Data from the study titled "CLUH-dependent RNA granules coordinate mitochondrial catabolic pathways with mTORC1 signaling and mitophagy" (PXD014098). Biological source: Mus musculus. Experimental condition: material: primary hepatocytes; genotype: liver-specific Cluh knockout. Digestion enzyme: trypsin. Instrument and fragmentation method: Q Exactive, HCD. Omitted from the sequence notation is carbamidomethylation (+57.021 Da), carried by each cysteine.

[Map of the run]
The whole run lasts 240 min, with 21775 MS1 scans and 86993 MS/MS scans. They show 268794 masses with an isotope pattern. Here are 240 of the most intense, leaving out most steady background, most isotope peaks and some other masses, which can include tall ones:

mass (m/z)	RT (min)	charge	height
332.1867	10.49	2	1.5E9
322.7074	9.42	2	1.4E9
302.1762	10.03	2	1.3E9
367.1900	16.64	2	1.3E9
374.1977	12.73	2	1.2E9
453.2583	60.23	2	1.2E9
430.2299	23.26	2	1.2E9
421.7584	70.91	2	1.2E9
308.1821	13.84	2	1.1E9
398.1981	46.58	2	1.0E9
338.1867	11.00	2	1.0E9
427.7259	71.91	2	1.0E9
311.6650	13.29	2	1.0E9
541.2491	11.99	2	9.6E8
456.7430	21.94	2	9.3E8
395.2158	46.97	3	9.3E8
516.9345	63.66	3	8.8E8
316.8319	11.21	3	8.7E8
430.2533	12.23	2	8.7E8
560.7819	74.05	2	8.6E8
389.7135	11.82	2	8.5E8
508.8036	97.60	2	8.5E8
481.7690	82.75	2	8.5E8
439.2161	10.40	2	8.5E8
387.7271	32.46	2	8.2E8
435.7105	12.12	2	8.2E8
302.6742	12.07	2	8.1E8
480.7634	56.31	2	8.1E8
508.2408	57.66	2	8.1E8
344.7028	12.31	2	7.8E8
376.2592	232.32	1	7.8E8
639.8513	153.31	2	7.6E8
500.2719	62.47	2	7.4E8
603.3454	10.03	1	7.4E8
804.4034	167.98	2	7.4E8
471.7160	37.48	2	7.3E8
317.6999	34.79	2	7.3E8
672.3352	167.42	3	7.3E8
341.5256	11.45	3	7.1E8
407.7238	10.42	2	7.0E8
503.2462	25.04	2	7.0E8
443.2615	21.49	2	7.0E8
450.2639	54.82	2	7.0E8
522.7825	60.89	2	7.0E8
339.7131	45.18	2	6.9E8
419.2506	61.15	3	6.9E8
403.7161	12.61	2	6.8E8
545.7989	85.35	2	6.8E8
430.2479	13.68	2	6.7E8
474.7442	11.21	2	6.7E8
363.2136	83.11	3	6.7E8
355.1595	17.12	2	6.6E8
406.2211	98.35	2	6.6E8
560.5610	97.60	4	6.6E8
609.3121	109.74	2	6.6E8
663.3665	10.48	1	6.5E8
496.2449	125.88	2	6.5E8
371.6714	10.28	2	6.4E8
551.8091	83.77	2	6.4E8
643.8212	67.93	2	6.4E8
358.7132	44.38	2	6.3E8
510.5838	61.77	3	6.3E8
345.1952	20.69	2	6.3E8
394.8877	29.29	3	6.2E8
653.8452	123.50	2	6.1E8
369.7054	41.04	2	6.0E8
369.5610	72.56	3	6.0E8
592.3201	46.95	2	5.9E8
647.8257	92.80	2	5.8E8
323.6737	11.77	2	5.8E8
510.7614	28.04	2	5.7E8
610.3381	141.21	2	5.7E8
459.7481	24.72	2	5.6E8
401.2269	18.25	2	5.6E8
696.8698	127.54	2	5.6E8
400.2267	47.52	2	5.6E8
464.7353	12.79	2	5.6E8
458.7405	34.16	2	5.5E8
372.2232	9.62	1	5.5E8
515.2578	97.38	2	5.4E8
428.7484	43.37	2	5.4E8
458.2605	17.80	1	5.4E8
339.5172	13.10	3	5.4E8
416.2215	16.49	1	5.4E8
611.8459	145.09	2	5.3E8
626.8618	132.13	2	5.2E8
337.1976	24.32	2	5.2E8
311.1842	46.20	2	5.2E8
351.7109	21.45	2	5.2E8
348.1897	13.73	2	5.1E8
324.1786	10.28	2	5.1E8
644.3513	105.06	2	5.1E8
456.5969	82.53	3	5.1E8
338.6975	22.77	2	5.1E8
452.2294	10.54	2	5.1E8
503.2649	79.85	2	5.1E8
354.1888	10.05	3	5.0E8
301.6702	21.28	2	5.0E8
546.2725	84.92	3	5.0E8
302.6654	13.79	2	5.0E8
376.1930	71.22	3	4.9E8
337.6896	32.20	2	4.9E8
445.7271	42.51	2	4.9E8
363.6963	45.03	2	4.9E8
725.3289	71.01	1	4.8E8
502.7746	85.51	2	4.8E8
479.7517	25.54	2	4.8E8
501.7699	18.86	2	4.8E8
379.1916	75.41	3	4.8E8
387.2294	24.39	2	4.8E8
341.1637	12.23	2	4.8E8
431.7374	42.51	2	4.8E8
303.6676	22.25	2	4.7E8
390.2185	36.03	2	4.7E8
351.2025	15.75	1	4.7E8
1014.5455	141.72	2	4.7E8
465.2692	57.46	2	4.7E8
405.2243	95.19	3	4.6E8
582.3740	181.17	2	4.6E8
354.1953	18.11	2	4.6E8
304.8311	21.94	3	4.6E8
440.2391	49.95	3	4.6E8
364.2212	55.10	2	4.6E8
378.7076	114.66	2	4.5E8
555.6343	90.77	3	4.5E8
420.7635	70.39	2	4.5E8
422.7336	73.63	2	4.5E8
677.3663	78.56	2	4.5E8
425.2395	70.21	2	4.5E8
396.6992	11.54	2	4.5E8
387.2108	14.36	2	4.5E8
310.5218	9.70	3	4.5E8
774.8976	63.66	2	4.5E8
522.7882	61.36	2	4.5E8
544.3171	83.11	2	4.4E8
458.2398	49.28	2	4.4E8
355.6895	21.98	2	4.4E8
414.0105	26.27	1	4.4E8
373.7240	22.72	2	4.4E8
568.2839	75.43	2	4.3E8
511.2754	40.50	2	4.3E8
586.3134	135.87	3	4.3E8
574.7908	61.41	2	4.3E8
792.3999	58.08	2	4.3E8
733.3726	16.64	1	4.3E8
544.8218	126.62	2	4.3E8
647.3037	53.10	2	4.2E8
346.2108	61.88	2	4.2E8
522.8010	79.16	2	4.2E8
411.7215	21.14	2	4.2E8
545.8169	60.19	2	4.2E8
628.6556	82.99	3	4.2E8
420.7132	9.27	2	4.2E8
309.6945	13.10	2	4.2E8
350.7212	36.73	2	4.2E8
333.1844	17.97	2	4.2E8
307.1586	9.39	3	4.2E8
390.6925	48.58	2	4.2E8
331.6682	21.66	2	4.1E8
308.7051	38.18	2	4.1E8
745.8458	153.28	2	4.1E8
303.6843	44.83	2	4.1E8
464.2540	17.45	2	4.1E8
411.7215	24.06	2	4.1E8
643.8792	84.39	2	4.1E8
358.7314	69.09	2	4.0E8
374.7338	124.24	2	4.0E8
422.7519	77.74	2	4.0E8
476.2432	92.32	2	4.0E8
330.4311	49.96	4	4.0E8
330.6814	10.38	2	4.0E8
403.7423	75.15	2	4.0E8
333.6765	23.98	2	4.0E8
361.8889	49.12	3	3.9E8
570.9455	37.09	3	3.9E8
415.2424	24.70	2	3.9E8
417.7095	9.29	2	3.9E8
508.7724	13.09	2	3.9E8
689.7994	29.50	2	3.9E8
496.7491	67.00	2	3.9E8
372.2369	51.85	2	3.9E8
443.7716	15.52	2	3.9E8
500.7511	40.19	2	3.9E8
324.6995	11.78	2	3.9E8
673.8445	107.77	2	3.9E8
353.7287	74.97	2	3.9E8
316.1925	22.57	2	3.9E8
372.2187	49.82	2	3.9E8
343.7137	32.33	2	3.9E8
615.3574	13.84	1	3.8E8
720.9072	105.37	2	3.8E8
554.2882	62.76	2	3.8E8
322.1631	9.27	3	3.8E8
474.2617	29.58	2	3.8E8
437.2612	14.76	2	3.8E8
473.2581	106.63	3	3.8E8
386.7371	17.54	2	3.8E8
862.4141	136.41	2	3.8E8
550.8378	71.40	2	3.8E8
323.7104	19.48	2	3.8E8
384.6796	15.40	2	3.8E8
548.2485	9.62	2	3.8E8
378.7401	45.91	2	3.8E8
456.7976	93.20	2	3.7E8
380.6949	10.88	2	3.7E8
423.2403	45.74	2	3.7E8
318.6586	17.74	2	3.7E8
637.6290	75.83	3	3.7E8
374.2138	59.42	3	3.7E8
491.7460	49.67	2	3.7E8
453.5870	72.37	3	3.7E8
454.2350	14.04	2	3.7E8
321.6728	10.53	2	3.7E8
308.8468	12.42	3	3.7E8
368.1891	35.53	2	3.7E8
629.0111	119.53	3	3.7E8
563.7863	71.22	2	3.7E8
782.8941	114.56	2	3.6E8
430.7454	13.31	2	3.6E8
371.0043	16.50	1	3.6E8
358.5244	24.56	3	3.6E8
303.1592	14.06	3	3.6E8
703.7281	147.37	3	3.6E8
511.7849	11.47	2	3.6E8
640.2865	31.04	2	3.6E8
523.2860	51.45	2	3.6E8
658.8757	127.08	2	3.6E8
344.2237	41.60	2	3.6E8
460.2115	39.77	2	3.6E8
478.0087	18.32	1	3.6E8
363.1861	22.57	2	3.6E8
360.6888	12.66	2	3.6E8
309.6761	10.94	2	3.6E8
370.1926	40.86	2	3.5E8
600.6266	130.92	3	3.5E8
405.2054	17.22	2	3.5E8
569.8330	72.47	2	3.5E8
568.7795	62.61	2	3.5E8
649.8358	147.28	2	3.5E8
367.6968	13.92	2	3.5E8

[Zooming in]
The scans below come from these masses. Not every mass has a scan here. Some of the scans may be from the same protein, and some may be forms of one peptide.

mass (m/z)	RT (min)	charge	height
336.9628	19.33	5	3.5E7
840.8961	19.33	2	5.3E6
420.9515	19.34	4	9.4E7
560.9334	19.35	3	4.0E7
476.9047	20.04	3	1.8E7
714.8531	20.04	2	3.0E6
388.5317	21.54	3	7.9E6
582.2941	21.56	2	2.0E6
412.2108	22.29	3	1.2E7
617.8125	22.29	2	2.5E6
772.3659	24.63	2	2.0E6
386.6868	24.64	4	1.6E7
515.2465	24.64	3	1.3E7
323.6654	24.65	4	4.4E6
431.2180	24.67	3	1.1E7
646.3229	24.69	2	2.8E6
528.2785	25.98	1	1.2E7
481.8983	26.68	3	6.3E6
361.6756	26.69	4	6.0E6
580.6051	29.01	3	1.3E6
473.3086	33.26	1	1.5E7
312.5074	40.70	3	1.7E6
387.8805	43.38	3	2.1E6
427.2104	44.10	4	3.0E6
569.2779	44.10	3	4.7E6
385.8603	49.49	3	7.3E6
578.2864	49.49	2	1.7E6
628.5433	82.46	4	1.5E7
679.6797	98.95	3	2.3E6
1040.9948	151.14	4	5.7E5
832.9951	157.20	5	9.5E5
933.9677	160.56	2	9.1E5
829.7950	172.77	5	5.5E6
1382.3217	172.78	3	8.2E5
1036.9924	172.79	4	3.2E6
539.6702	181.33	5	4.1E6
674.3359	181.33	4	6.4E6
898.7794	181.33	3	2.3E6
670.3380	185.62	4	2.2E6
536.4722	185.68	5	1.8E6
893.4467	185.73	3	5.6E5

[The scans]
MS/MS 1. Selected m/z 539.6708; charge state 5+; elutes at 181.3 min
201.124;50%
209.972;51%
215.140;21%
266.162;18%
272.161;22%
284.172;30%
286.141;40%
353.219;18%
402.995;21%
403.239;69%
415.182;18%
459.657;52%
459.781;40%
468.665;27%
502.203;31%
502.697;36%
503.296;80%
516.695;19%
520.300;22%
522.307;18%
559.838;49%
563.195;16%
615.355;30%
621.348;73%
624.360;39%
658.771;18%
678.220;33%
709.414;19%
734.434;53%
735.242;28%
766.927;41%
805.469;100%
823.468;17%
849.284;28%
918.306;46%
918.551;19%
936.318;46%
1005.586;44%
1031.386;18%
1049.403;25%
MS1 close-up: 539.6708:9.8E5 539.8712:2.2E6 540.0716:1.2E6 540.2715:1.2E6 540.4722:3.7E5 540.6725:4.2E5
First choice: M[Oxidation]HDYDGNSLLDGLELSIAITHVHK [99%]
Fragment assignments:
SL internal 201.12
IT internal 215.14
y2-H2O 266.16
SIA internal 272.16
y2 284.17
LDG internal 286.14
y7++ 403.24
DGLE internal 415.18
b8-H2O++ 459.66
y8++ 459.78
b8++ 468.67
y9++ 503.30
b9-NH3++ 516.70
y4 520.30
y10++ 559.84
b4 563.20
y11-H2O++ 615.36
y5 621.35
y11++ 624.36
b12-H2O++ 658.77
b5 678.22
y13++ 709.41
y6 734.43
b6 735.24
y14++ 766.93
y7 805.47
y15++ 823.47
b7 849.28
b8-H2O 918.31
y8 918.55
b8 936.32
y9 1005.59
b9-H2O 1031.39
b9 1049.40

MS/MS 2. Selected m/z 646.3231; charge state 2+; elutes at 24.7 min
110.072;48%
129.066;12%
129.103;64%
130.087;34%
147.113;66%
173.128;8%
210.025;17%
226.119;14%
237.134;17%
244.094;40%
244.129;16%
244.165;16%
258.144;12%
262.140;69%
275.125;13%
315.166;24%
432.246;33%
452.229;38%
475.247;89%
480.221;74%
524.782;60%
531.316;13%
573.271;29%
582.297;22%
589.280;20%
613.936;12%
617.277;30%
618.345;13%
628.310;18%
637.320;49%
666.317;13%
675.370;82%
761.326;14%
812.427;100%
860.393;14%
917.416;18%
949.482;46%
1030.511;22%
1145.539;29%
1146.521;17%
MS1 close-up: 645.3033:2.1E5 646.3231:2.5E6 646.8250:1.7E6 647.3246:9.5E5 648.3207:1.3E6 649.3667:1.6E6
First choice: GADVHHGSVGLDK [99%]
Fragment assignments:
Imm-H 110.07
b2 129.07
y1-H2O 129.10
y1-NH3 130.09
y1 147.11
VH internal 237.13
b3 244.09
y2-H2O 244.13
y2 262.14
HH internal 275.13
y4 432.25
a5 452.23
y9++ 475.25
b5 480.22
y10++ 524.78
y5 531.32
b12++ 573.27
y11++ 582.30
b6 617.28
y6 618.35
precursor-H2O++ 637.32
y7 675.37
b8 761.33
y8 812.43
b9 860.39
b10 917.42
y9 949.48
b11 1030.51
b12 1145.54

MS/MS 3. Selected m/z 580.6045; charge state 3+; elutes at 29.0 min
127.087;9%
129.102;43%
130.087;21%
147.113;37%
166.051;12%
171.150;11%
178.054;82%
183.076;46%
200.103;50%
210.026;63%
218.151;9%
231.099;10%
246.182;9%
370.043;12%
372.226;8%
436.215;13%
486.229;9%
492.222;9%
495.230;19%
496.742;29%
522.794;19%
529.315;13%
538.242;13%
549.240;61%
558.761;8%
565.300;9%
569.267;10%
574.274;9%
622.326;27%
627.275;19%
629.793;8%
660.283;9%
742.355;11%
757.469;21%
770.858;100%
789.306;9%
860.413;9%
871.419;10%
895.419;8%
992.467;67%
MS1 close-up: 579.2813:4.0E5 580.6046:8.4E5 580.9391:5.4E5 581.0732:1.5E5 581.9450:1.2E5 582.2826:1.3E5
First choice: AQGPQHQ[Deamidated]PGSEGPSYAK [80%]; alternatively AQGPQ[Deamidated]HQPGSEGPSYAK [15%]
These differ only in where the modification sits.
Fragment assignments for the leading candidate:
y1-H2O 129.10
y1-NH3 130.09
y1 147.11
b2-NH3 183.08
b2 200.10
y2 218.15
b10-H2O++ 486.23
PQHQ[Deamidated] internal 492.22
b10++ 495.23
y10++ 496.74
y5 565.30
y6 622.33
y12++ 629.79
y14++ 742.36
y15++ 770.86
y9 895.42
y10 992.47

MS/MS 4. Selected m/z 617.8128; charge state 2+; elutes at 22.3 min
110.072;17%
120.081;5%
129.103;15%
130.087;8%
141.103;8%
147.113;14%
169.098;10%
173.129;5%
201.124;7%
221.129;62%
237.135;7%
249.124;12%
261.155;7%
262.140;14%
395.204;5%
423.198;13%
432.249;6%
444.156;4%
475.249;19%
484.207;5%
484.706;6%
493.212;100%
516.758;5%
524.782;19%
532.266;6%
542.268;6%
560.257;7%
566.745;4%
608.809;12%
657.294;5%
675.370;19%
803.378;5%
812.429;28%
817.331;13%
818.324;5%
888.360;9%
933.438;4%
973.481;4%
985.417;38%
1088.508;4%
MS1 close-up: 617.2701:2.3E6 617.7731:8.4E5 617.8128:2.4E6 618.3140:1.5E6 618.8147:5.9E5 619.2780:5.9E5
Against scan 2, this peptide measures about 57.02 Da lighter. Shared peaks include that scan's y1, y2, y4, y7, y8, y9++ and y10++. Moved by the same mass: that scan's b5 to 423.20 (b4 here), b6 to 560.26 (b5 here), b9 to 803.38 (b8 here), b11 to 973.48 (b10 here), b12 to 1088.51 (b11 here).
First choice: ADVHHGSVGLDK [99%]
Fragment assignments:
Imm-H 110.07
y1-H2O 129.10
y1-NH3 130.09
y1 147.11
y2 262.14
a4 395.20
b4 423.20
y4 432.25
y9++ 475.25
y10++ 524.78
a5 532.27
b5 560.26
precursor-H2O++ 608.81
y7 675.37
b8 803.38
y8 812.43
b10 973.48
b11 1088.51

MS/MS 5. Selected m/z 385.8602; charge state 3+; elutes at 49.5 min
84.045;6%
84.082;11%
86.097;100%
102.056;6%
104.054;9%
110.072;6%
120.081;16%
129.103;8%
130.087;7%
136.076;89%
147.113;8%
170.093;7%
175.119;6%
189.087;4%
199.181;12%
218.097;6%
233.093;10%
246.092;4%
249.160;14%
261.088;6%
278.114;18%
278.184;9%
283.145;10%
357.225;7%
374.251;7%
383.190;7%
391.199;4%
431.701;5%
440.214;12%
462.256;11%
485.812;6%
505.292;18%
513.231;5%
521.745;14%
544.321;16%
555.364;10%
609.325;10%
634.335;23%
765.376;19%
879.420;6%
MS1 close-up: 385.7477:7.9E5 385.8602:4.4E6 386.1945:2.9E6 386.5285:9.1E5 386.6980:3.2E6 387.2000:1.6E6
First choice: IYNMEMARK [99%]
Fragment assignments:
Imm-E-H2O 84.05
Imm-K-NH3 84.08
Imm-L/I 86.10
Imm-E 102.06
Imm-M 104.05
y1-H2O 129.10
y1-NH3 130.09
Imm-Y 136.08
y1 147.11
NM-CO internal 218.10
NM internal 246.09
a2 249.16
ME internal 261.09
YN internal 278.11
y3-NH3 357.23
y3 374.25
y6++ 383.19
b3 391.20
y7-NH3++ 431.70
y7++ 440.21
y4 505.29
y8-NH3++ 513.23
y8++ 521.75
y5 634.34
y6 765.38
y7 879.42

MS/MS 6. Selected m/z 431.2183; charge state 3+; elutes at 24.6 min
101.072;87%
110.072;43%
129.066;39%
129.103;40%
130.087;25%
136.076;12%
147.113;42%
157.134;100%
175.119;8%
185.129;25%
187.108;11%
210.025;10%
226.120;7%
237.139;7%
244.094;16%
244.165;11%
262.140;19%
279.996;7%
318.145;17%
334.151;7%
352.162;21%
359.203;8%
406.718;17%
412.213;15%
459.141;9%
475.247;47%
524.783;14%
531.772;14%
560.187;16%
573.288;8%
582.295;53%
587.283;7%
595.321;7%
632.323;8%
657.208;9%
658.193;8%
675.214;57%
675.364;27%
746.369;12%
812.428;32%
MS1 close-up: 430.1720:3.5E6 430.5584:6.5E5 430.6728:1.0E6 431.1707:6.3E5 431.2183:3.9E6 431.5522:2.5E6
Same neutral mass as scan 2, in a different charge state and at about the same time. The peaks in common include that scan's b3, y1, y2, y7, y8, y9++, y10++ and y11++.
First choice: GADVHHGSVGLDK [99%]
Fragment assignments:
a2 101.07
Imm-H 110.07
b2 129.07
y1-H2O 129.10
y1-NH3 130.09
y1 147.11
SV internal 187.11
b3 244.09
y2 262.14
DVH internal 352.16
y8++ 406.72
y12+++ 412.21
y9++ 475.25
y10++ 524.78
y11-H2O++ 573.29
y11++ 582.30
y7 675.36
y8 812.43

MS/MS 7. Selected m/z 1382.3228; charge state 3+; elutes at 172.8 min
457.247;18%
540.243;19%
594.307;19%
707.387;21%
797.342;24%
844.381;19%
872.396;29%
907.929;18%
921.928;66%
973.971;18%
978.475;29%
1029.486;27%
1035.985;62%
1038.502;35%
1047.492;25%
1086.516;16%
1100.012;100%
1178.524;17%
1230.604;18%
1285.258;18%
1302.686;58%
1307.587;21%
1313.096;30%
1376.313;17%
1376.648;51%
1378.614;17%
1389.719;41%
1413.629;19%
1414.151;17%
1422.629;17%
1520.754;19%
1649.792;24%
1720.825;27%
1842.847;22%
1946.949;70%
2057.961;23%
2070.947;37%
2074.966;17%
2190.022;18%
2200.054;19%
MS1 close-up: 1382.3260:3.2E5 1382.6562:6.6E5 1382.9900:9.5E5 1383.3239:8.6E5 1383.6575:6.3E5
First choice: STVHDQEHIMEHLEGVIDQPEAEMSPQELQLHYFK [99%]
Fragment assignments:
y3 457.25
b5 540.24
y4 594.31
y5 707.39
b7 797.34
b15++ 872.40
b16++ 921.93
y16++ 973.97
b17++ 978.48
b9-H2O 1029.49
b18++ 1035.99
b9 1047.49
y18-H2O++ 1086.52
b19++ 1100.01
b10 1178.52
y10 1302.69
b11 1307.59
b23++ 1313.10
precursor-H2O+++ 1376.31
precursor-NH3+++ 1376.65
b24++ 1378.61
y11 1389.72
b25-NH3++ 1413.63
y12 1520.75
y13 1649.79
y14 1720.83
b16 1842.85
y16 1946.95
y17-NH3 2057.96
b18 2070.95
y17 2074.97
y18 2190.02

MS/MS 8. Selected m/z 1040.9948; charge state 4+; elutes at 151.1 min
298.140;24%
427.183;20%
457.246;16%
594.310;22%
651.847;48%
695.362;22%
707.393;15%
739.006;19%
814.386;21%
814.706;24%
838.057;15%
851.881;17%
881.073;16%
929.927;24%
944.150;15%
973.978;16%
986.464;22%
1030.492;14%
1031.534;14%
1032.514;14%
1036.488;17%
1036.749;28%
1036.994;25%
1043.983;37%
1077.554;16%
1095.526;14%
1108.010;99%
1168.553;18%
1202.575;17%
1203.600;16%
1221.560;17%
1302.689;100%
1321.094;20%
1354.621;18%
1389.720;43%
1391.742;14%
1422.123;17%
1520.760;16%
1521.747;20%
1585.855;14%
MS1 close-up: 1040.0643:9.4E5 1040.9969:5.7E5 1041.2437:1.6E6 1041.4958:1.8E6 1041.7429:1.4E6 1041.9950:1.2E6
Relative to scan 7, this peptide measures about 16.00 Da heavier. The peaks in common include that scan's y3, y4, y5, y10, y11, y12 and y16++. Moved by the same mass, divided by the ion's charge: that scan's b16++ to 929.93, b17++ to 986.46, b18++ to 1043.98, b19++ to 1108.01, b23++ to 1321.09.
First choice: STVHDQEHIM[Oxidation]EHLEGVIDQPEAEMSPQELQLHYFK [90%]
Fragment assignments:
PEA internal 298.14
PEAE internal 427.18
y3 457.25
y4 594.31
y10++ 651.85
y11++ 695.36
y5 707.39
b19+++ 739.01
b21+++ 814.39
b22+++ 838.06
b14++ 851.88
b23+++ 881.07
b16++ 929.93
y16++ 973.98
b17++ 986.46
precursor-H2O++++ 1036.49
precursor-NH3++++ 1036.75
precursor-NH3++++ 13C 1036.99
b18++ 1043.98
y18++ 1095.53
b19++ 1108.01
y10 1302.69
b23++ 1321.09
y11 1389.72
y12 1520.76

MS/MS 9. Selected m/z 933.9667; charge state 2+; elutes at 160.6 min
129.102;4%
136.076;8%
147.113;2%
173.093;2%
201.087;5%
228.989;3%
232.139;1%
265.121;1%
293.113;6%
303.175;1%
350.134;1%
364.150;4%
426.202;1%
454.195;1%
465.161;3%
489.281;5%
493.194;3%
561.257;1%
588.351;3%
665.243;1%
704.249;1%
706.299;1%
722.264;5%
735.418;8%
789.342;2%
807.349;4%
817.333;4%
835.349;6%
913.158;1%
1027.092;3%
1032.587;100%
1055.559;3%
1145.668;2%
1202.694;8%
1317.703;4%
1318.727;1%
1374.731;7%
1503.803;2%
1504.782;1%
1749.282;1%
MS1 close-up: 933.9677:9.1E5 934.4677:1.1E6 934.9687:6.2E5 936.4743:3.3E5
First choice: AEYEGDGIPTVFVSVAGR [99%]
Fragment assignments:
Imm-Y 136.08
a2 173.09
b2 201.09
y2 232.14
EY-CO internal 265.12
EY internal 293.11
y3 303.18
YEG internal 350.13
b3 364.15
YEGD internal 465.16
y5 489.28
b4 493.19
y6 588.35
b6 665.24
b7-H2O 704.25
b7 722.26
y7 735.42
a8 807.35
b8-H2O 817.33
b8 835.35
y10 1032.59
y11 1145.67
y12 1202.69
y13 1317.70
y14 1374.73
y15 1503.80

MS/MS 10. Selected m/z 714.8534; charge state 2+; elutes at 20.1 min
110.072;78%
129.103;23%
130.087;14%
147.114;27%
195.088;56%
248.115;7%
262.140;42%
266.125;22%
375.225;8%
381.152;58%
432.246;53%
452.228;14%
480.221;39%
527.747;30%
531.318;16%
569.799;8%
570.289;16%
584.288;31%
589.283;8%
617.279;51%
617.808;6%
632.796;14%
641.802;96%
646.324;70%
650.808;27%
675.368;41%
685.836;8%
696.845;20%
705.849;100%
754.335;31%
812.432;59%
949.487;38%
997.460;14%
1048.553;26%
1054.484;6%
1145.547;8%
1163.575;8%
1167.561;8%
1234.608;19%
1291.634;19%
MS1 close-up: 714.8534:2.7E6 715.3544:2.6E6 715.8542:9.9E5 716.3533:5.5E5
Against scan 6, the neutral mass is about 137.06 Da heavier. Shared peaks include scan 6's y1, y2, y7 and y8. Shifted by that mass: that scan's b2 to 266.13 (b3 here), b3 to 381.15 (b4 here).
First choice: HGADVHHGSVGLDK [99%]
Fragment assignments:
Imm-H 110.07
y1-H2O 129.10
y1-NH3 130.09
y1 147.11
b2 195.09
b3-H2O 248.12
y2 262.14
b3 266.13
y3 375.23
b4 381.15
y4 432.25
a5 452.23
b5 480.22
b11++ 527.75
y5 531.32
b12++ 584.29
a6 589.28
b6 617.28
y12++ 617.81
b13-H2O++ 632.80
b13++ 641.80
y13++ 646.32
y7 675.37
precursor-H2O++ 705.85
b7 754.34
y8 812.43
y9 949.49
b10 997.46
y10 1048.55
b11 1054.48
y11 1163.58
b12 1167.56
y12 1234.61
y13 1291.63

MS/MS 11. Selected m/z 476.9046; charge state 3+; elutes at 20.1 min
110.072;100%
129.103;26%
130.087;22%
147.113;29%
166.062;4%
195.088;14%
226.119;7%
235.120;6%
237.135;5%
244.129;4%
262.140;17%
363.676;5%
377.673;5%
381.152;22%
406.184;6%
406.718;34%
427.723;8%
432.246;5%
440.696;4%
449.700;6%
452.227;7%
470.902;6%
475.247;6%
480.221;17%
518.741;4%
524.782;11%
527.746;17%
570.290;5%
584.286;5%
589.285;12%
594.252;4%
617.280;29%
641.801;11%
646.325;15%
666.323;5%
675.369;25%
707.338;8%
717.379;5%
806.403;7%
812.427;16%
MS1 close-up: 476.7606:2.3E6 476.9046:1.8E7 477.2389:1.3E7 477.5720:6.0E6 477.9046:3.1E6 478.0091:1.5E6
The same neutral mass as scan 10, in a different charge state and at about the same time. Recurring here: scan 10's b12++, b13++, y1, y2, y4, y7, y8 and y13++.
First choice: HGADVHHGSVGLDK [99%]
Fragment assignments:
Imm-H 110.07
y1-H2O 129.10
y1-NH3 130.09
y1 147.11
b2 195.09
VH internal 237.14
y2-H2O 244.13
y2 262.14
b7++ 377.67
b4 381.15
b8++ 406.18
y8++ 406.72
y4 432.25
b9-H2O++ 440.70
b9++ 449.70
a5 452.23
precursor-H2O+++ 470.90
y9++ 475.25
b5 480.22
b11-H2O++ 518.74
y10++ 524.78
b11++ 527.75
b12++ 584.29
a6 589.29
b6 617.28
b13++ 641.80
y13++ 646.33
y7 675.37
y8 812.43

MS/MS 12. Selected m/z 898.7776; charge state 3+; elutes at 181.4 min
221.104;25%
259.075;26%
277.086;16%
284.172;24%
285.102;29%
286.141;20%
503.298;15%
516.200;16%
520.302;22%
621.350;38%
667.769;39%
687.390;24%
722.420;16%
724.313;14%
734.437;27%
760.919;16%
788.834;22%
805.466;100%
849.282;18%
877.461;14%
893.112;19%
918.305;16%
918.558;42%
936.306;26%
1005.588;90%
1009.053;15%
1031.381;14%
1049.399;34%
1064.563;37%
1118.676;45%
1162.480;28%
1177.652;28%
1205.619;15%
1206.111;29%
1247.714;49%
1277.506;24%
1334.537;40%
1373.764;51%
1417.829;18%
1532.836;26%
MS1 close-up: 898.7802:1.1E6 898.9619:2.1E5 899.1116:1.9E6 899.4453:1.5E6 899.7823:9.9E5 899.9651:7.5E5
The same neutral mass as scan 1, at another charge and at about the same time. Recurring here: that scan's y2, y4, y5, y6, y7, y8, y9 and y9++.
First choice: M[Oxidation]HDYDGNSLLDGLELSIAITHVHK [99%]
Fragment assignments:
b2-CH4SO 221.10
y2 284.17
b2 285.10
LDG internal 286.14
y9++ 503.30
b9-H2O++ 516.20
y4 520.30
y5 621.35
b12++ 667.77
b13++ 724.31
y6 734.44
b14++ 788.83
y7 805.47
b7 849.28
precursor-NH3+++ 893.11
b8-H2O 918.31
y8 918.56
b8 936.31
y9 1005.59
y19++ 1009.05
b9-H2O 1031.38
b9 1049.40
y10 1118.68
b10 1162.48
y22++ 1205.62
y22++ 13C 1206.11
y11 1247.71
b11 1277.51
b12 1334.54
y13 1417.83
y14 1532.84

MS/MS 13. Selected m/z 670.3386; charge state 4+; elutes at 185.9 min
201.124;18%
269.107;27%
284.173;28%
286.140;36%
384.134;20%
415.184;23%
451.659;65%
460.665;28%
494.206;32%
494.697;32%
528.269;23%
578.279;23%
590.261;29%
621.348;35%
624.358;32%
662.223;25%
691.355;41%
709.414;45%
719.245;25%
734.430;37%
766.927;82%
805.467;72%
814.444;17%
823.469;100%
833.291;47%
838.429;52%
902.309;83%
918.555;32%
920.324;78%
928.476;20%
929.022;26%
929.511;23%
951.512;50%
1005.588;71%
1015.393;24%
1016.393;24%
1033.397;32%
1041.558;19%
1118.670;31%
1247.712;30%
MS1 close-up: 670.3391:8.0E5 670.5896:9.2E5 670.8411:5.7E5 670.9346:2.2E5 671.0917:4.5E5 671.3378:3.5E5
Relative to scan 12, the neutral mass is about 15.99 Da lighter. The peaks in common include scan 12's y2, y5, y6, y7, y8, y9, y10 and y11. Shifted by that mass: that scan's b7 to 833.29, b8 to 920.32, b9 to 1033.40.
First choice: MHDYDGNSLLDGLELSIAITHVHK [99%]
Fragment assignments:
SL internal 201.12
b2 269.11
y2 284.17
LDG internal 286.14
b3 384.13
DGLE internal 415.18
b8-H2O++ 451.66
b8++ 460.67
y5 621.35
y11++ 624.36
b5 662.22
y13++ 709.41
b6 719.25
y6 734.43
y14++ 766.93
y7 805.47
y15++ 823.47
b7 833.29
b8-H2O 902.31
y8 918.56
b8 920.32
y9 1005.59
b9-H2O 1015.39
b9-NH3 1016.39
b9 1033.40
y10 1118.67
y11 1247.71

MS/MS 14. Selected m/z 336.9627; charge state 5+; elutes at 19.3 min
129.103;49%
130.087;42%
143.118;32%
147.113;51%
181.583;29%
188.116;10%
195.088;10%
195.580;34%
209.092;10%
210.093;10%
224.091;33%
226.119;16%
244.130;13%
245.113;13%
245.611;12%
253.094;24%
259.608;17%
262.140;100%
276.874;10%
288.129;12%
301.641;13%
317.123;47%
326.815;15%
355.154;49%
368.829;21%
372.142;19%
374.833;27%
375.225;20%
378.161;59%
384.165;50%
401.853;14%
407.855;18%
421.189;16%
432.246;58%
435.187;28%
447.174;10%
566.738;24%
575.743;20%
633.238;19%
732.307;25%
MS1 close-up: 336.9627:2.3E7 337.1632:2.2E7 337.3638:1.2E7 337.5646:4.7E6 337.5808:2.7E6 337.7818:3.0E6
Relative to scan 10, the neutral mass is about 252.08 Da heavier. Recurring here: that scan's y1, y2, y3 and y4. Moved by the same mass: that scan's b2 to 447.17 (b4 here), b4 to 633.24 (b6 here), b5 to 732.31 (b7 here).
First choice: HDHGADVHHGSVGLDK [99%]
Fragment assignments:
y1-H2O 129.10
y1-NH3 130.09
y1 147.11
y3++ 188.12
HG internal 195.09
b3++ 195.58
b4++ 224.09
y2-H2O 244.13
y2-NH3 245.11
b2 253.09
b5++ 259.61
y2 262.14
b6++ 317.12
b10+++ 355.15
b3-H2O 372.14
y3 375.23
b11+++ 384.17
y4 432.25
b8++ 435.19
b4 447.17
b11-H2O++ 566.74
b11++ 575.74
b6 633.24
b7 732.31

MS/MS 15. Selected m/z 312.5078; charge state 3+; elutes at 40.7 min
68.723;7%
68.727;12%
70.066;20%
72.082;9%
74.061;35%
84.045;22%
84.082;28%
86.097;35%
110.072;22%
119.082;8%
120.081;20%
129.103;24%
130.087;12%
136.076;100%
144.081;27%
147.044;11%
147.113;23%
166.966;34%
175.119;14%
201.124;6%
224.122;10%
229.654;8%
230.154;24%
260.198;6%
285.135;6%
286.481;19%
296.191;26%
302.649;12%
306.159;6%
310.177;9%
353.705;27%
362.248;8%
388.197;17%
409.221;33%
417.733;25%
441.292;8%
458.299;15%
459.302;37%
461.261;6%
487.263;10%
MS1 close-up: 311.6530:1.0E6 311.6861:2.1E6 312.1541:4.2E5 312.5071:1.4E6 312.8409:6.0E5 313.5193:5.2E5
First choice: TQDLFRR [95%]
Fragment assignments:
a1 74.06
Imm-Q-NH3 84.05
Imm-L/I 86.10
Imm-F 120.08
y1 175.12
y4++ 296.19
y5++ 353.71
y6-NH3++ 409.22
y6++ 417.73
y3-NH3 461.26

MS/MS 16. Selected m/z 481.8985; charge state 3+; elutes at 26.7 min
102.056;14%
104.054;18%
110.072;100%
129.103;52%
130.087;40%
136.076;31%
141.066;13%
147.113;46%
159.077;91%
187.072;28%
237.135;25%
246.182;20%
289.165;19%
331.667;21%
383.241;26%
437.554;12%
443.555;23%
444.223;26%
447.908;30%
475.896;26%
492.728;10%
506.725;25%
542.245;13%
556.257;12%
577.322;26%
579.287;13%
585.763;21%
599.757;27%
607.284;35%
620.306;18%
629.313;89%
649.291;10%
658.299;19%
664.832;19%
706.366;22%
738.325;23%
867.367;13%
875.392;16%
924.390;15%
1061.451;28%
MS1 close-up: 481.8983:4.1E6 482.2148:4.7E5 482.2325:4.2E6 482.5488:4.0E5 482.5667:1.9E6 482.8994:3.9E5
First choice: DATRYMEGHHVK [99%]
Fragment assignments:
Imm-E 102.06
Imm-M 104.05
Imm-H 110.07
y1-H2O 129.10
y1-NH3 130.09
Imm-Y 136.08
y1 147.11
a2 159.08
b2 187.07
HV internal 237.14
y2 246.18
y5++ 289.17
y3 383.24
y11+++ 443.56
b4 444.22
precursor-H2O+++ 475.90
y5 577.32
a5 579.29
b10++ 599.76
b5 607.28
y10-H2O++ 620.31
y10++ 629.31
b11++ 649.29
y11++ 664.83
y6 706.37
b6 738.33
b7 867.37
b8 924.39
b9 1061.45

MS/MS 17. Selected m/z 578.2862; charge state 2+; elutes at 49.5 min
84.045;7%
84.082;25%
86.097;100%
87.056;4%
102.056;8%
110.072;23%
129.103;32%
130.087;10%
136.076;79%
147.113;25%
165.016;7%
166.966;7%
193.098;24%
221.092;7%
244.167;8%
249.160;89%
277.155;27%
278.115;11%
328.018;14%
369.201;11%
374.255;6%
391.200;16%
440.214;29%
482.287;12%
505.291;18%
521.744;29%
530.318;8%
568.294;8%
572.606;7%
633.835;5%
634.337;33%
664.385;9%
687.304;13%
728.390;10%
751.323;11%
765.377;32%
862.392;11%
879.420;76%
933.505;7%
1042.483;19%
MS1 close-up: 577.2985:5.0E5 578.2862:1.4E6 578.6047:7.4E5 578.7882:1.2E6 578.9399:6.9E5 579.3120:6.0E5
The same neutral mass as scan 5, at another charge and at about the same time. Shared peaks include that scan's y1, y3, y4, y5, y6, y7, y7++ and y8++.
First choice: IYNMEMARK [99%]
Fragment assignments:
Imm-E-H2O 84.05
Imm-K-NH3 84.08
Imm-L/I 86.10
Imm-N 87.06
Imm-E 102.06
y1-H2O 129.10
y1-NH3 130.09
Imm-Y 136.08
y1 147.11
a2 249.16
b2 277.16
YN internal 278.12
y3 374.26
b3 391.20
y7++ 440.21
y4 505.29
y8++ 521.74
y5 634.34
y6 765.38
y7-NH3 862.39
y7 879.42
y8 1042.48

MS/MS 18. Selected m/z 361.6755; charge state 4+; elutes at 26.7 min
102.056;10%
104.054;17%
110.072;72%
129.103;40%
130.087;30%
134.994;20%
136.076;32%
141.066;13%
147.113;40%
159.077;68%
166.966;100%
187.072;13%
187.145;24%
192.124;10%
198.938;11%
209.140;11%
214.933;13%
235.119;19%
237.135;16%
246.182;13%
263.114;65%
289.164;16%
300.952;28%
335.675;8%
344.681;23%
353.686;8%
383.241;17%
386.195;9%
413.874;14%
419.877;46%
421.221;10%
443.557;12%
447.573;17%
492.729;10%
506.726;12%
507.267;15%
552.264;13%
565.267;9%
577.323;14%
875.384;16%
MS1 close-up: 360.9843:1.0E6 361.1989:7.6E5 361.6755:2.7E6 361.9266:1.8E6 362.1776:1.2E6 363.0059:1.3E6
The same neutral mass as scan 16, at another charge and at about the same time. Recurring here: scan 16's b2, y1, y2, y3, y5, y5++ and y11+++.
First choice: DATRYMEGHHVK [99%]
Fragment assignments:
Imm-E 102.06
Imm-M 104.05
Imm-H 110.07
y1-H2O 129.10
y1-NH3 130.09
Imm-Y 136.08
y1 147.11
a2 159.08
b2 187.07
y3++ 192.12
HV-CO internal 209.14
HV internal 237.14
y2 246.18
y5++ 289.16
y6-H2O++ 344.68
y6++ 353.69
y3 383.24
y9+++ 386.20
y10+++ 419.88
TRY internal 421.22
y11+++ 443.56
TRYM internal 552.26
y5 577.32

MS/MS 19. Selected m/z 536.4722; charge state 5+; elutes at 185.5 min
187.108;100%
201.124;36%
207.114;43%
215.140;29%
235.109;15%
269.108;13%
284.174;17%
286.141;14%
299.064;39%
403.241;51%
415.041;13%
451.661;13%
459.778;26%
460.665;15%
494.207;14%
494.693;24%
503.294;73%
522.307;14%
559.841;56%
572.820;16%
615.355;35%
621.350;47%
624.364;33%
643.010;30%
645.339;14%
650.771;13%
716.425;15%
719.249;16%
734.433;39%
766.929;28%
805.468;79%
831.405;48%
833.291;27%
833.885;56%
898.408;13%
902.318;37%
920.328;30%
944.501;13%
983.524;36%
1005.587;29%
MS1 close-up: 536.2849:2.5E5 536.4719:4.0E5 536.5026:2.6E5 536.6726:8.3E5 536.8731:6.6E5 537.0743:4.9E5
Same neutral mass as scan 13, at another charge and at about the same time. Recurring here: scan 13's b8++, y2, y5, y6, y7, y9, y11++ and y14++.
First choice: MHDYDGNSLLDGLELSIAITHVHK [99%]
Fragment assignments:
SL internal 201.12
IT internal 215.14
b2 269.11
y2 284.17
LDG internal 286.14
y7++ 403.24
b8-H2O++ 451.66
y8++ 459.78
b8++ 460.67
y9++ 503.29
y10++ 559.84
y11-H2O++ 615.36
y5 621.35
y11++ 624.36
b12-H2O++ 650.77
y6-H2O 716.43
b6 719.25
y6 734.43
y14++ 766.93
y7 805.47
b7 833.29
b8-H2O 902.32
b8 920.33
y9 1005.59

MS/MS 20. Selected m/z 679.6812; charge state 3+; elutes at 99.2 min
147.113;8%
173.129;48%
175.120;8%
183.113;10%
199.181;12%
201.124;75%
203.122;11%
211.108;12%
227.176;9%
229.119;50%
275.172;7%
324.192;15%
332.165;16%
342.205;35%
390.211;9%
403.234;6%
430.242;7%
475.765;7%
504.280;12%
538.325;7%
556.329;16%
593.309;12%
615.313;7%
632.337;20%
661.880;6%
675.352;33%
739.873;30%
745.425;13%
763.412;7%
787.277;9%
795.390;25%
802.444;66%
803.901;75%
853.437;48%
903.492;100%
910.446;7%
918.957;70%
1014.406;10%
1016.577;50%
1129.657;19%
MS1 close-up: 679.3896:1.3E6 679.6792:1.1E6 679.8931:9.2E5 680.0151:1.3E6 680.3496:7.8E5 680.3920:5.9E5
First choice: TVMVQEGNVEGAYRTLNR [90%]
Fragment assignments:
a2 173.13
y1 175.12
b2-H2O 183.11
b2 201.12
VE-H2O internal 211.11
VE internal 229.12
b3 332.17
y8++ 475.77
y12++ 675.35
y13++ 739.87
y14-NH3++ 795.39
y14++ 803.90
y15++ 853.44
y16-NH3++ 910.45
y16++ 918.96

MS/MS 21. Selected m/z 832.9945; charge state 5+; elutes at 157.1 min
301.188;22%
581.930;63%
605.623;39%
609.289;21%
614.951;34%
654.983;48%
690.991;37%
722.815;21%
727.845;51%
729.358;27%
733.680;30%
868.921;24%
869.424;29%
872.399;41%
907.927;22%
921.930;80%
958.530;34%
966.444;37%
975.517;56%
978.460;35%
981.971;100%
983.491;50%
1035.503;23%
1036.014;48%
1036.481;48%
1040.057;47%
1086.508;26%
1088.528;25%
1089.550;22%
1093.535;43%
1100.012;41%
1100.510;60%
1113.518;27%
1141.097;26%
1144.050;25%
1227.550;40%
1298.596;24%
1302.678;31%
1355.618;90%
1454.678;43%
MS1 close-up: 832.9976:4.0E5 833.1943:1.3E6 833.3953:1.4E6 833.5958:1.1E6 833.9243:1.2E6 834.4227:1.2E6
Against scan 7, this peptide measures about 15.99 Da heavier. Recurring here: scan 7's b15++, b16++, b17++, b19++ and y10. Moved by the same mass, divided by the ion's charge: scan 7's y16++ to 981.97.
First choice: STVHDQEHIMEHLEGVIDQPEAEM[Oxidation]SPQELQLHYFK [60%]
Fragment assignments:
b15+++ 581.93
b16+++ 614.95
y16+++ 654.98
b18+++ 690.99
b12++ 722.82
b19+++ 733.68
y14++ 868.92
y14++ 13C 869.42
b15++ 872.40
b16++ 921.93
b17++ 978.46
y16++ 981.97
b19++ 1100.01
b19++ 13C 1100.51
y10 1302.68
Looks chimeric with: VLVGANFEEVAFDEK (2+, m/z 833.92): y5 609.29, y8 966.44, y9 1113.52, y10 1227.55, y11 1298.60, y12 1355.62, y13 1454.68

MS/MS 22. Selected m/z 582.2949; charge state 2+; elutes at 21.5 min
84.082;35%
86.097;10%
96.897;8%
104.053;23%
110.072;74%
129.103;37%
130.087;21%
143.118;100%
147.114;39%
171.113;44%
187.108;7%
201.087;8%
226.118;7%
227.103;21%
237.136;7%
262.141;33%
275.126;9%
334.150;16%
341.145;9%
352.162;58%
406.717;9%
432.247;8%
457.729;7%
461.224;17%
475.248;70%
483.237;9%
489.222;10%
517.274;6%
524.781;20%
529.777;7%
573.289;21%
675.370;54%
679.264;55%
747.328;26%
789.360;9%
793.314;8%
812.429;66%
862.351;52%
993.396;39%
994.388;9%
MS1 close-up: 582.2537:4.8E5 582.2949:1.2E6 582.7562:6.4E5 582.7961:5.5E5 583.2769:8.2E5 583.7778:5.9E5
Against scan 4, the neutral mass is about 71.04 Da lighter. The peaks in common include that scan's y1, y2, y4, y7, y8, y9++ and y10++. Moved by the same mass: scan 4's b4 to 352.16 (b3 here), b5 to 489.22 (b4 here).
First choice: DVHHGSVGLDK [99%]
Fragment assignments:
Imm-K-NH3 84.08
Imm-L/I 86.10
Imm-H 110.07
y1-H2O 129.10
y1-NH3 130.09
GL-CO internal 143.12
y1 147.11
GL internal 171.11
a2 187.11
VH internal 237.14
y2 262.14
HH internal 275.13
b3-H2O 334.15
b3 352.16
y8++ 406.72
y4 432.25
a4 461.22
y9++ 475.25
b4 489.22
y10++ 524.78
precursor-H2O++ 573.29
y7 675.37
b8 789.36
y8 812.43

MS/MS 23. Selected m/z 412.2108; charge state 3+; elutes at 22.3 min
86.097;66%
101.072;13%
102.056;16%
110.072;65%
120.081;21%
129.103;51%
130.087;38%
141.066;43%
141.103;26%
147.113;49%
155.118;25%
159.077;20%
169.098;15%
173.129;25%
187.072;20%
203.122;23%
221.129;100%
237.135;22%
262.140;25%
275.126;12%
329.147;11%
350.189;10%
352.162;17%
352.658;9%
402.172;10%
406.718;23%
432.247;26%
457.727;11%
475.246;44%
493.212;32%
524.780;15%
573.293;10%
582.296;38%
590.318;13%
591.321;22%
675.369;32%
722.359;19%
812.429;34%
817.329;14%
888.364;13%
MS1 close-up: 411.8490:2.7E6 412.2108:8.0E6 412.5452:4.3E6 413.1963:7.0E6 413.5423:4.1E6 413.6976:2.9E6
Same neutral mass as scan 4, in a different charge state and at about the same time. Shared peaks include scan 4's y1, y2, y4, y7, y8, y9++ and y10++.
First choice: ADVHHGSVGLDK [99%]
Fragment assignments:
Imm-L/I 86.10
Imm-H 110.07
y1-H2O 129.10
y1-NH3 130.09
y1 147.11
a2 159.08
b2 187.07
VH internal 237.14
y2 262.14
HH internal 275.13
y10+++ 350.19
DVH internal 352.16
b7++ 352.66
y8++ 406.72
y4 432.25
y9++ 475.25
y10++ 524.78
y11-H2O++ 573.29
y11++ 582.30
y7 675.37
y8 812.43

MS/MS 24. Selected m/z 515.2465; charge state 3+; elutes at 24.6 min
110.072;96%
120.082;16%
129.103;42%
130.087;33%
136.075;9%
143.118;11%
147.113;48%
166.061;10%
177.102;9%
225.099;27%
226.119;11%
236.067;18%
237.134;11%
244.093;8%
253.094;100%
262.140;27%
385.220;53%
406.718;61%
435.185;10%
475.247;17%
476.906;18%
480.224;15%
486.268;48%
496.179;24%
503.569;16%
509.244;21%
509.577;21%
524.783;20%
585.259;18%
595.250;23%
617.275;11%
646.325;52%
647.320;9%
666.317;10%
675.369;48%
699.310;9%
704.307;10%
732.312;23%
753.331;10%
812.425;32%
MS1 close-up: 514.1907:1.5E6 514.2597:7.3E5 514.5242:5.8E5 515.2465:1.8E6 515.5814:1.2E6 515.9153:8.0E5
Compared with scan 10, the neutral mass is about 115.03 Da heavier. Recurring here: scan 10's y1, y2, y7, y8 and y13++. Moved by the same mass, divided by the ion's charge: that scan's b4 to 496.18 (b5 here), b5 to 595.25 (b6 here), b6 to 732.31 (b7 here), b11++ to 585.26 (b12++ here), b13++ to 699.31 (b14++ here).
First choice: DHGADVHHGSVGLDK [99%]
Fragment assignments:
Imm-H 110.07
y1-H2O 129.10
y1-NH3 130.09
y1 147.11
a2 225.10
VH internal 237.13
GAD internal 244.09
b2 253.09
y2 262.14
y8++ 406.72
b8++ 435.19
y9++ 475.25
y14+++ 476.91
b5 496.18
precursor-H2O+++ 509.24
precursor-NH3+++ 509.58
y10++ 524.78
b12++ 585.26
b6 595.25
y13++ 646.33
y7 675.37
b14++ 699.31
b7 732.31
y8 812.43

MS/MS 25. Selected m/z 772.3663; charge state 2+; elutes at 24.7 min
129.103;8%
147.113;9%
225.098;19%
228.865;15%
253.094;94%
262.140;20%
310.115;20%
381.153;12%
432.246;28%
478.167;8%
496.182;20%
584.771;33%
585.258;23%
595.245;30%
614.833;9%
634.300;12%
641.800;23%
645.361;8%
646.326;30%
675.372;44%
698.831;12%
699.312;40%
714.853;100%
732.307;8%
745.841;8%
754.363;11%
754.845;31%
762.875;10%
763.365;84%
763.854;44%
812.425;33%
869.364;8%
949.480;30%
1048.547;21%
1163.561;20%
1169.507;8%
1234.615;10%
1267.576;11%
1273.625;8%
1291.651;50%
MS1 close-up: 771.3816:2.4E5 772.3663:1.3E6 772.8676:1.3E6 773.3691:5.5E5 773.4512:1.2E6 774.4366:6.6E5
The same neutral mass as scan 24, in a different charge state and at about the same time. The peaks in common include that scan's b7, b12++, b14++, y1, y2, y7, y8 and y13++.
First choice: DHGADVHHGSVGLDK [99%]
Fragment assignments:
y1-H2O 129.10
y1 147.11
a2 225.10
b2 253.09
y2 262.14
b3 310.12
b4 381.15
y4 432.25
b5-H2O 478.17
b5 496.18
b12++ 585.26
b6 595.25
b13++ 641.80
y13++ 646.33
y7 675.37
b14++ 699.31
y14++ 714.85
b7 732.31
precursor-H2O++ 763.37
precursor-NH3++ 763.85
y8 812.43
b8 869.36
y9 949.48
y10 1048.55
b12 1169.51
y12 1234.62
y13-H2O 1273.63
y13 1291.65

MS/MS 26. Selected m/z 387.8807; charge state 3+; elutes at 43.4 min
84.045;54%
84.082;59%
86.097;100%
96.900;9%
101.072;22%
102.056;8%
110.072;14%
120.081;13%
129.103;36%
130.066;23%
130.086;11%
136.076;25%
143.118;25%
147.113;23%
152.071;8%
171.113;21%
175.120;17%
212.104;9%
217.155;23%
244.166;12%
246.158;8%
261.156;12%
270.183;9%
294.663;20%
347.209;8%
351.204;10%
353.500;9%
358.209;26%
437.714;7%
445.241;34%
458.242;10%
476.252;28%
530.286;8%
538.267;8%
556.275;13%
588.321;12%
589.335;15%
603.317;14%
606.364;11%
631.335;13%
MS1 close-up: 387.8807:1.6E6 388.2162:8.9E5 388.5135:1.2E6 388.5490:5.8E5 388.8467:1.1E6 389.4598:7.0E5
First choice: KFAELQSPNK [99%]
Fragment assignments:
Imm-E-H2O 84.05
Imm-K-NH3 84.08
Imm-L/I 86.10
Imm-Q 101.07
Imm-E 102.06
Imm-F 120.08
y1-H2O 129.10
y1-NH3 130.09
y1 147.11
y2 261.16
b3 347.21
y3 358.21
y4 445.24
b4-H2O 458.24
b4 476.25
y5-NH3 556.28
b5 589.34

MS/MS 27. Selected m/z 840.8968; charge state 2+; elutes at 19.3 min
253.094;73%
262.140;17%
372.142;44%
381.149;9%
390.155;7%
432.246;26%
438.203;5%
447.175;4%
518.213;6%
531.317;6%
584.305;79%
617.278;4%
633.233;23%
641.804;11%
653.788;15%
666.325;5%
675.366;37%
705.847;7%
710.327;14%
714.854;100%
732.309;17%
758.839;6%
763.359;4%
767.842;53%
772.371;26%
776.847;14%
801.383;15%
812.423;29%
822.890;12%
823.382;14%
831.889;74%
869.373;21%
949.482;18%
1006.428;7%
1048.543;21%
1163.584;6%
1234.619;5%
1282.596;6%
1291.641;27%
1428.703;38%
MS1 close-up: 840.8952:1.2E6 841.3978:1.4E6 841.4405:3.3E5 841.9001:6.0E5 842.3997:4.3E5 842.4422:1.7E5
The same neutral mass as scan 14, in a different charge state and at about the same time. Shared peaks include scan 14's b2, b4, b6, b7, y2 and y4.
First choice: HDHGADVHHGSVGLDK [99%]
Fragment assignments:
b2 253.09
y2 262.14
b3-H2O 372.14
b3 390.16
y4 432.25
b4 447.18
b5 518.21
y5 531.32
b6 633.23
b13++ 653.79
y7 675.37
y14-H2O++ 705.85
b14++ 710.33
y14++ 714.85
b7 732.31
b15-H2O++ 758.84
y15-H2O++ 763.36
b15++ 767.84
y15++ 772.37
y8 812.42
precursor-H2O++ 831.89
b8 869.37
y9 949.48
b9 1006.43
y10 1048.54
y11 1163.58
y12 1234.62
y13 1291.64
y14 1428.70

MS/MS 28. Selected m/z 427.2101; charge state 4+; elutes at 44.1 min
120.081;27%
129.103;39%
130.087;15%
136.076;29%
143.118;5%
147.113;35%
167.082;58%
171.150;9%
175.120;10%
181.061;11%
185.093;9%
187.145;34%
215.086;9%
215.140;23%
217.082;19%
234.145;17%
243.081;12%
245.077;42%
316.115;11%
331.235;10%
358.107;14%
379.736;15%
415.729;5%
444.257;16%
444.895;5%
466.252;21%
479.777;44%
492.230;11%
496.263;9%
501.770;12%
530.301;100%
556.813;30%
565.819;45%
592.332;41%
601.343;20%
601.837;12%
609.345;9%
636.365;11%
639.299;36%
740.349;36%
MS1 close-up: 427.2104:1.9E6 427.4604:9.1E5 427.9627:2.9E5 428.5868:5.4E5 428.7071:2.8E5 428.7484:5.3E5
First choice: EMDEAATAEERGRLK [99%]
Fragment assignments:
y1-H2O 129.10
y1-NH3 130.09
y1 147.11
DE-CO internal 217.08
b2-H2O 243.08
DE internal 245.08
DEA internal 316.12
b3-H2O 358.11
y6++ 379.74
y7++ 444.26
y8++ 479.78
y9++ 530.30
y10-H2O++ 556.81
y10++ 565.82
y11-H2O++ 592.33
y11++ 601.34

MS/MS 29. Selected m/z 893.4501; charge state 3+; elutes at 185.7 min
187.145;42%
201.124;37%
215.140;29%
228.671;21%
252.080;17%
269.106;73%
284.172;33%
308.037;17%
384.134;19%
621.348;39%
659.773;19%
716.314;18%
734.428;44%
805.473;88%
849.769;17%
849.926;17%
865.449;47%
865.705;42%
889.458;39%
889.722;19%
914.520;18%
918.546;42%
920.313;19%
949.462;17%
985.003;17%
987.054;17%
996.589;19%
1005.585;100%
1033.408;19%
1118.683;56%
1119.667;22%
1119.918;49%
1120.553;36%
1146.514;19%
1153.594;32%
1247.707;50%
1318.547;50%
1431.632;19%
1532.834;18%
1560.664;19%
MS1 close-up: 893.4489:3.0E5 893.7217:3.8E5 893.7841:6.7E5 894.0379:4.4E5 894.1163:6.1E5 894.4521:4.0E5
The same neutral mass as scan 13, at another charge and at about the same time. The peaks in common include that scan's y2, y5, y6, y7, y8, y9, y10 and y11.
First choice: MHDYDGNSLLDGLELSIAITHVHK [99%]
Fragment assignments:
IT-CO internal 187.15
SL internal 201.12
IT internal 215.14
b2 269.11
y2 284.17
b3 384.13
y5 621.35
b12++ 659.77
b13++ 716.31
y6 734.43
y7 805.47
y23+++ 849.77
y17-H2O++ 914.52
y8 918.55
b8 920.31
y9 1005.59
b9 1033.41
y10 1118.68
y11 1247.71
b12 1318.55
b13 1431.63
y14 1532.83
b14 1560.66

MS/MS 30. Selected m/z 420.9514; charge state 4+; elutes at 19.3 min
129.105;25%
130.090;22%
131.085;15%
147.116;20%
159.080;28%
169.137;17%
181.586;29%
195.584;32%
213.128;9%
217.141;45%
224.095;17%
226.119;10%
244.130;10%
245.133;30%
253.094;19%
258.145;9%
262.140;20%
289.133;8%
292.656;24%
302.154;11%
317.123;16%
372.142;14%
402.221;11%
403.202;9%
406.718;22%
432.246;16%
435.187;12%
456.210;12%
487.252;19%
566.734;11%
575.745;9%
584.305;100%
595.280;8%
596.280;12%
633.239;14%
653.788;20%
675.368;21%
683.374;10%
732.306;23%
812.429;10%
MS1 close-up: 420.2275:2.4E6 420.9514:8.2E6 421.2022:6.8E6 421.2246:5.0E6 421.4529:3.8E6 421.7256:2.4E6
The same neutral mass as scan 14, in a different charge state and at about the same time. Recurring here: scan 14's b2, b6, b6++, b7, b8++, b11++, y2 and y4.
First choice: HDHGADVHHGSVGLDK [99%]
Fragment assignments:
y2-H2O 244.13
b2 253.09
y2 262.14
b6++ 317.12
b3-H2O 372.14
y8++ 406.72
y4 432.25
b8++ 435.19
b11-H2O++ 566.73
b11++ 575.75
b6 633.24
b13++ 653.79
y7 675.37
b7 732.31
y8 812.43

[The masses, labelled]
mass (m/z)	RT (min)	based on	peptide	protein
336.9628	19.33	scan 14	HDHGADVHHGSVGLDK	Mcfd2
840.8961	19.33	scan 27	HDHGADVHHGSVGLDK	Mcfd2
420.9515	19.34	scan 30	HDHGADVHHGSVGLDK	Mcfd2
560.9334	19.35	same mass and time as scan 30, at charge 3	HDHGADVHHGSVGLDK	Mcfd2
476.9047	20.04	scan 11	HGADVHHGSVGLDK	Mcfd2
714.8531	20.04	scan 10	HGADVHHGSVGLDK	Mcfd2
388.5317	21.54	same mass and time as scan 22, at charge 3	DVHHGSVGLDK	Mcfd2
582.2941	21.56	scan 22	DVHHGSVGLDK	Mcfd2
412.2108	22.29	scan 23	ADVHHGSVGLDK	Mcfd2
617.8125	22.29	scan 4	ADVHHGSVGLDK	Mcfd2
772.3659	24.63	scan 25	DHGADVHHGSVGLDK	Mcfd2
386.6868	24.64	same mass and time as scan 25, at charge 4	DHGADVHHGSVGLDK	Mcfd2
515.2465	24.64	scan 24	DHGADVHHGSVGLDK	Mcfd2
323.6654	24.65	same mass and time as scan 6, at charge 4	GADVHHGSVGLDK	Mcfd2
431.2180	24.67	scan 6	GADVHHGSVGLDK	Mcfd2
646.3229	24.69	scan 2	GADVHHGSVGLDK	Mcfd2
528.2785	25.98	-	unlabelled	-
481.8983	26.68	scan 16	DATRYMEGHHVK	Timm50
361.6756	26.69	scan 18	DATRYMEGHHVK	Timm50
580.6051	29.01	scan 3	AQGPQHQ[Deamidated]PGSEGPSYAK (site uncertain)	Timm50
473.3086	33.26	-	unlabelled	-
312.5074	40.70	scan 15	TQDLFRR	Eif4g1
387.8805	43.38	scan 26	KFAELQSPNK	Cndp2
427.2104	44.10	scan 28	EMDEAATAEERGRLK	Eif4g1
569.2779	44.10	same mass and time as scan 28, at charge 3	EMDEAATAEERGRLK	Eif4g1
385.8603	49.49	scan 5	IYNMEMARK	Mrps21
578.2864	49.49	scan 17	IYNMEMARK	Mrps21
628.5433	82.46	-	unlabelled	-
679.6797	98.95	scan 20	TVMVQEGNVEGAYRTLNR	Mrps21
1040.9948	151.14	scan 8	STVHDQEHIM[Oxidation]EHLEGVIDQPEAEMSPQELQLHYFK	Mcfd2
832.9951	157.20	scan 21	STVHDQEHIMEHLEGVIDQPEAEM[Oxidation]SPQELQLHYFK (uncertain)	Mcfd2, if the peptide is right
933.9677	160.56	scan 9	AEYEGDGIPTVFVSVAGR	Paics
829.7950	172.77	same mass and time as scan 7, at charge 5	STVHDQEHIMEHLEGVIDQPEAEMSPQELQLHYFK	Mcfd2
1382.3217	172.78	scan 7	STVHDQEHIMEHLEGVIDQPEAEMSPQELQLHYFK	Mcfd2
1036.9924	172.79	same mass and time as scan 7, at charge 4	STVHDQEHIMEHLEGVIDQPEAEMSPQELQLHYFK	Mcfd2
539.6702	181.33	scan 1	M[Oxidation]HDYDGNSLLDGLELSIAITHVHK	Mcfd2
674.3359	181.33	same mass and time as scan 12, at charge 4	M[Oxidation]HDYDGNSLLDGLELSIAITHVHK	Mcfd2
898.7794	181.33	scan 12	M[Oxidation]HDYDGNSLLDGLELSIAITHVHK	Mcfd2
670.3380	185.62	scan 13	MHDYDGNSLLDGLELSIAITHVHK	Mcfd2
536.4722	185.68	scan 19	MHDYDGNSLLDGLELSIAITHVHK	Mcfd2
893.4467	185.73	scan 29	MHDYDGNSLLDGLELSIAITHVHK	Mcfd2

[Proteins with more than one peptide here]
- Scans 1, 2, 4, 6, 7, 8, 10, 11, 12, 13, 14, 19, 22, 23, 24, 25, 27, 29 and 30: 8 peptides of Multiple coagulation factor deficiency protein 2 homolog (Mcfd2, Q8K5B2). These scans cover residues 27-101 of its 145 residues. Scan 21 may belong here too.
- Scans 3, 16 and 18: 2 peptides of Mitochondrial import inner membrane translocase subunit TIM50 (Timm50, Q9D880). These scans cover residues 48-64 and 221-232 of its 353 residues.
- Scans 5, 17 and 20: 2 peptides of Small ribosomal subunit protein bS21m (Mrps21, P58059). These scans cover residues 11-28 and 63-71 of its 87 residues.
- Scans 15 and 28: 2 peptides of Eukaryotic translation initiation factor 4 gamma 1 (Eif4g1, Q6NZJ6). These scans cover residues 761-767 and 871-885 of its 1600 residues.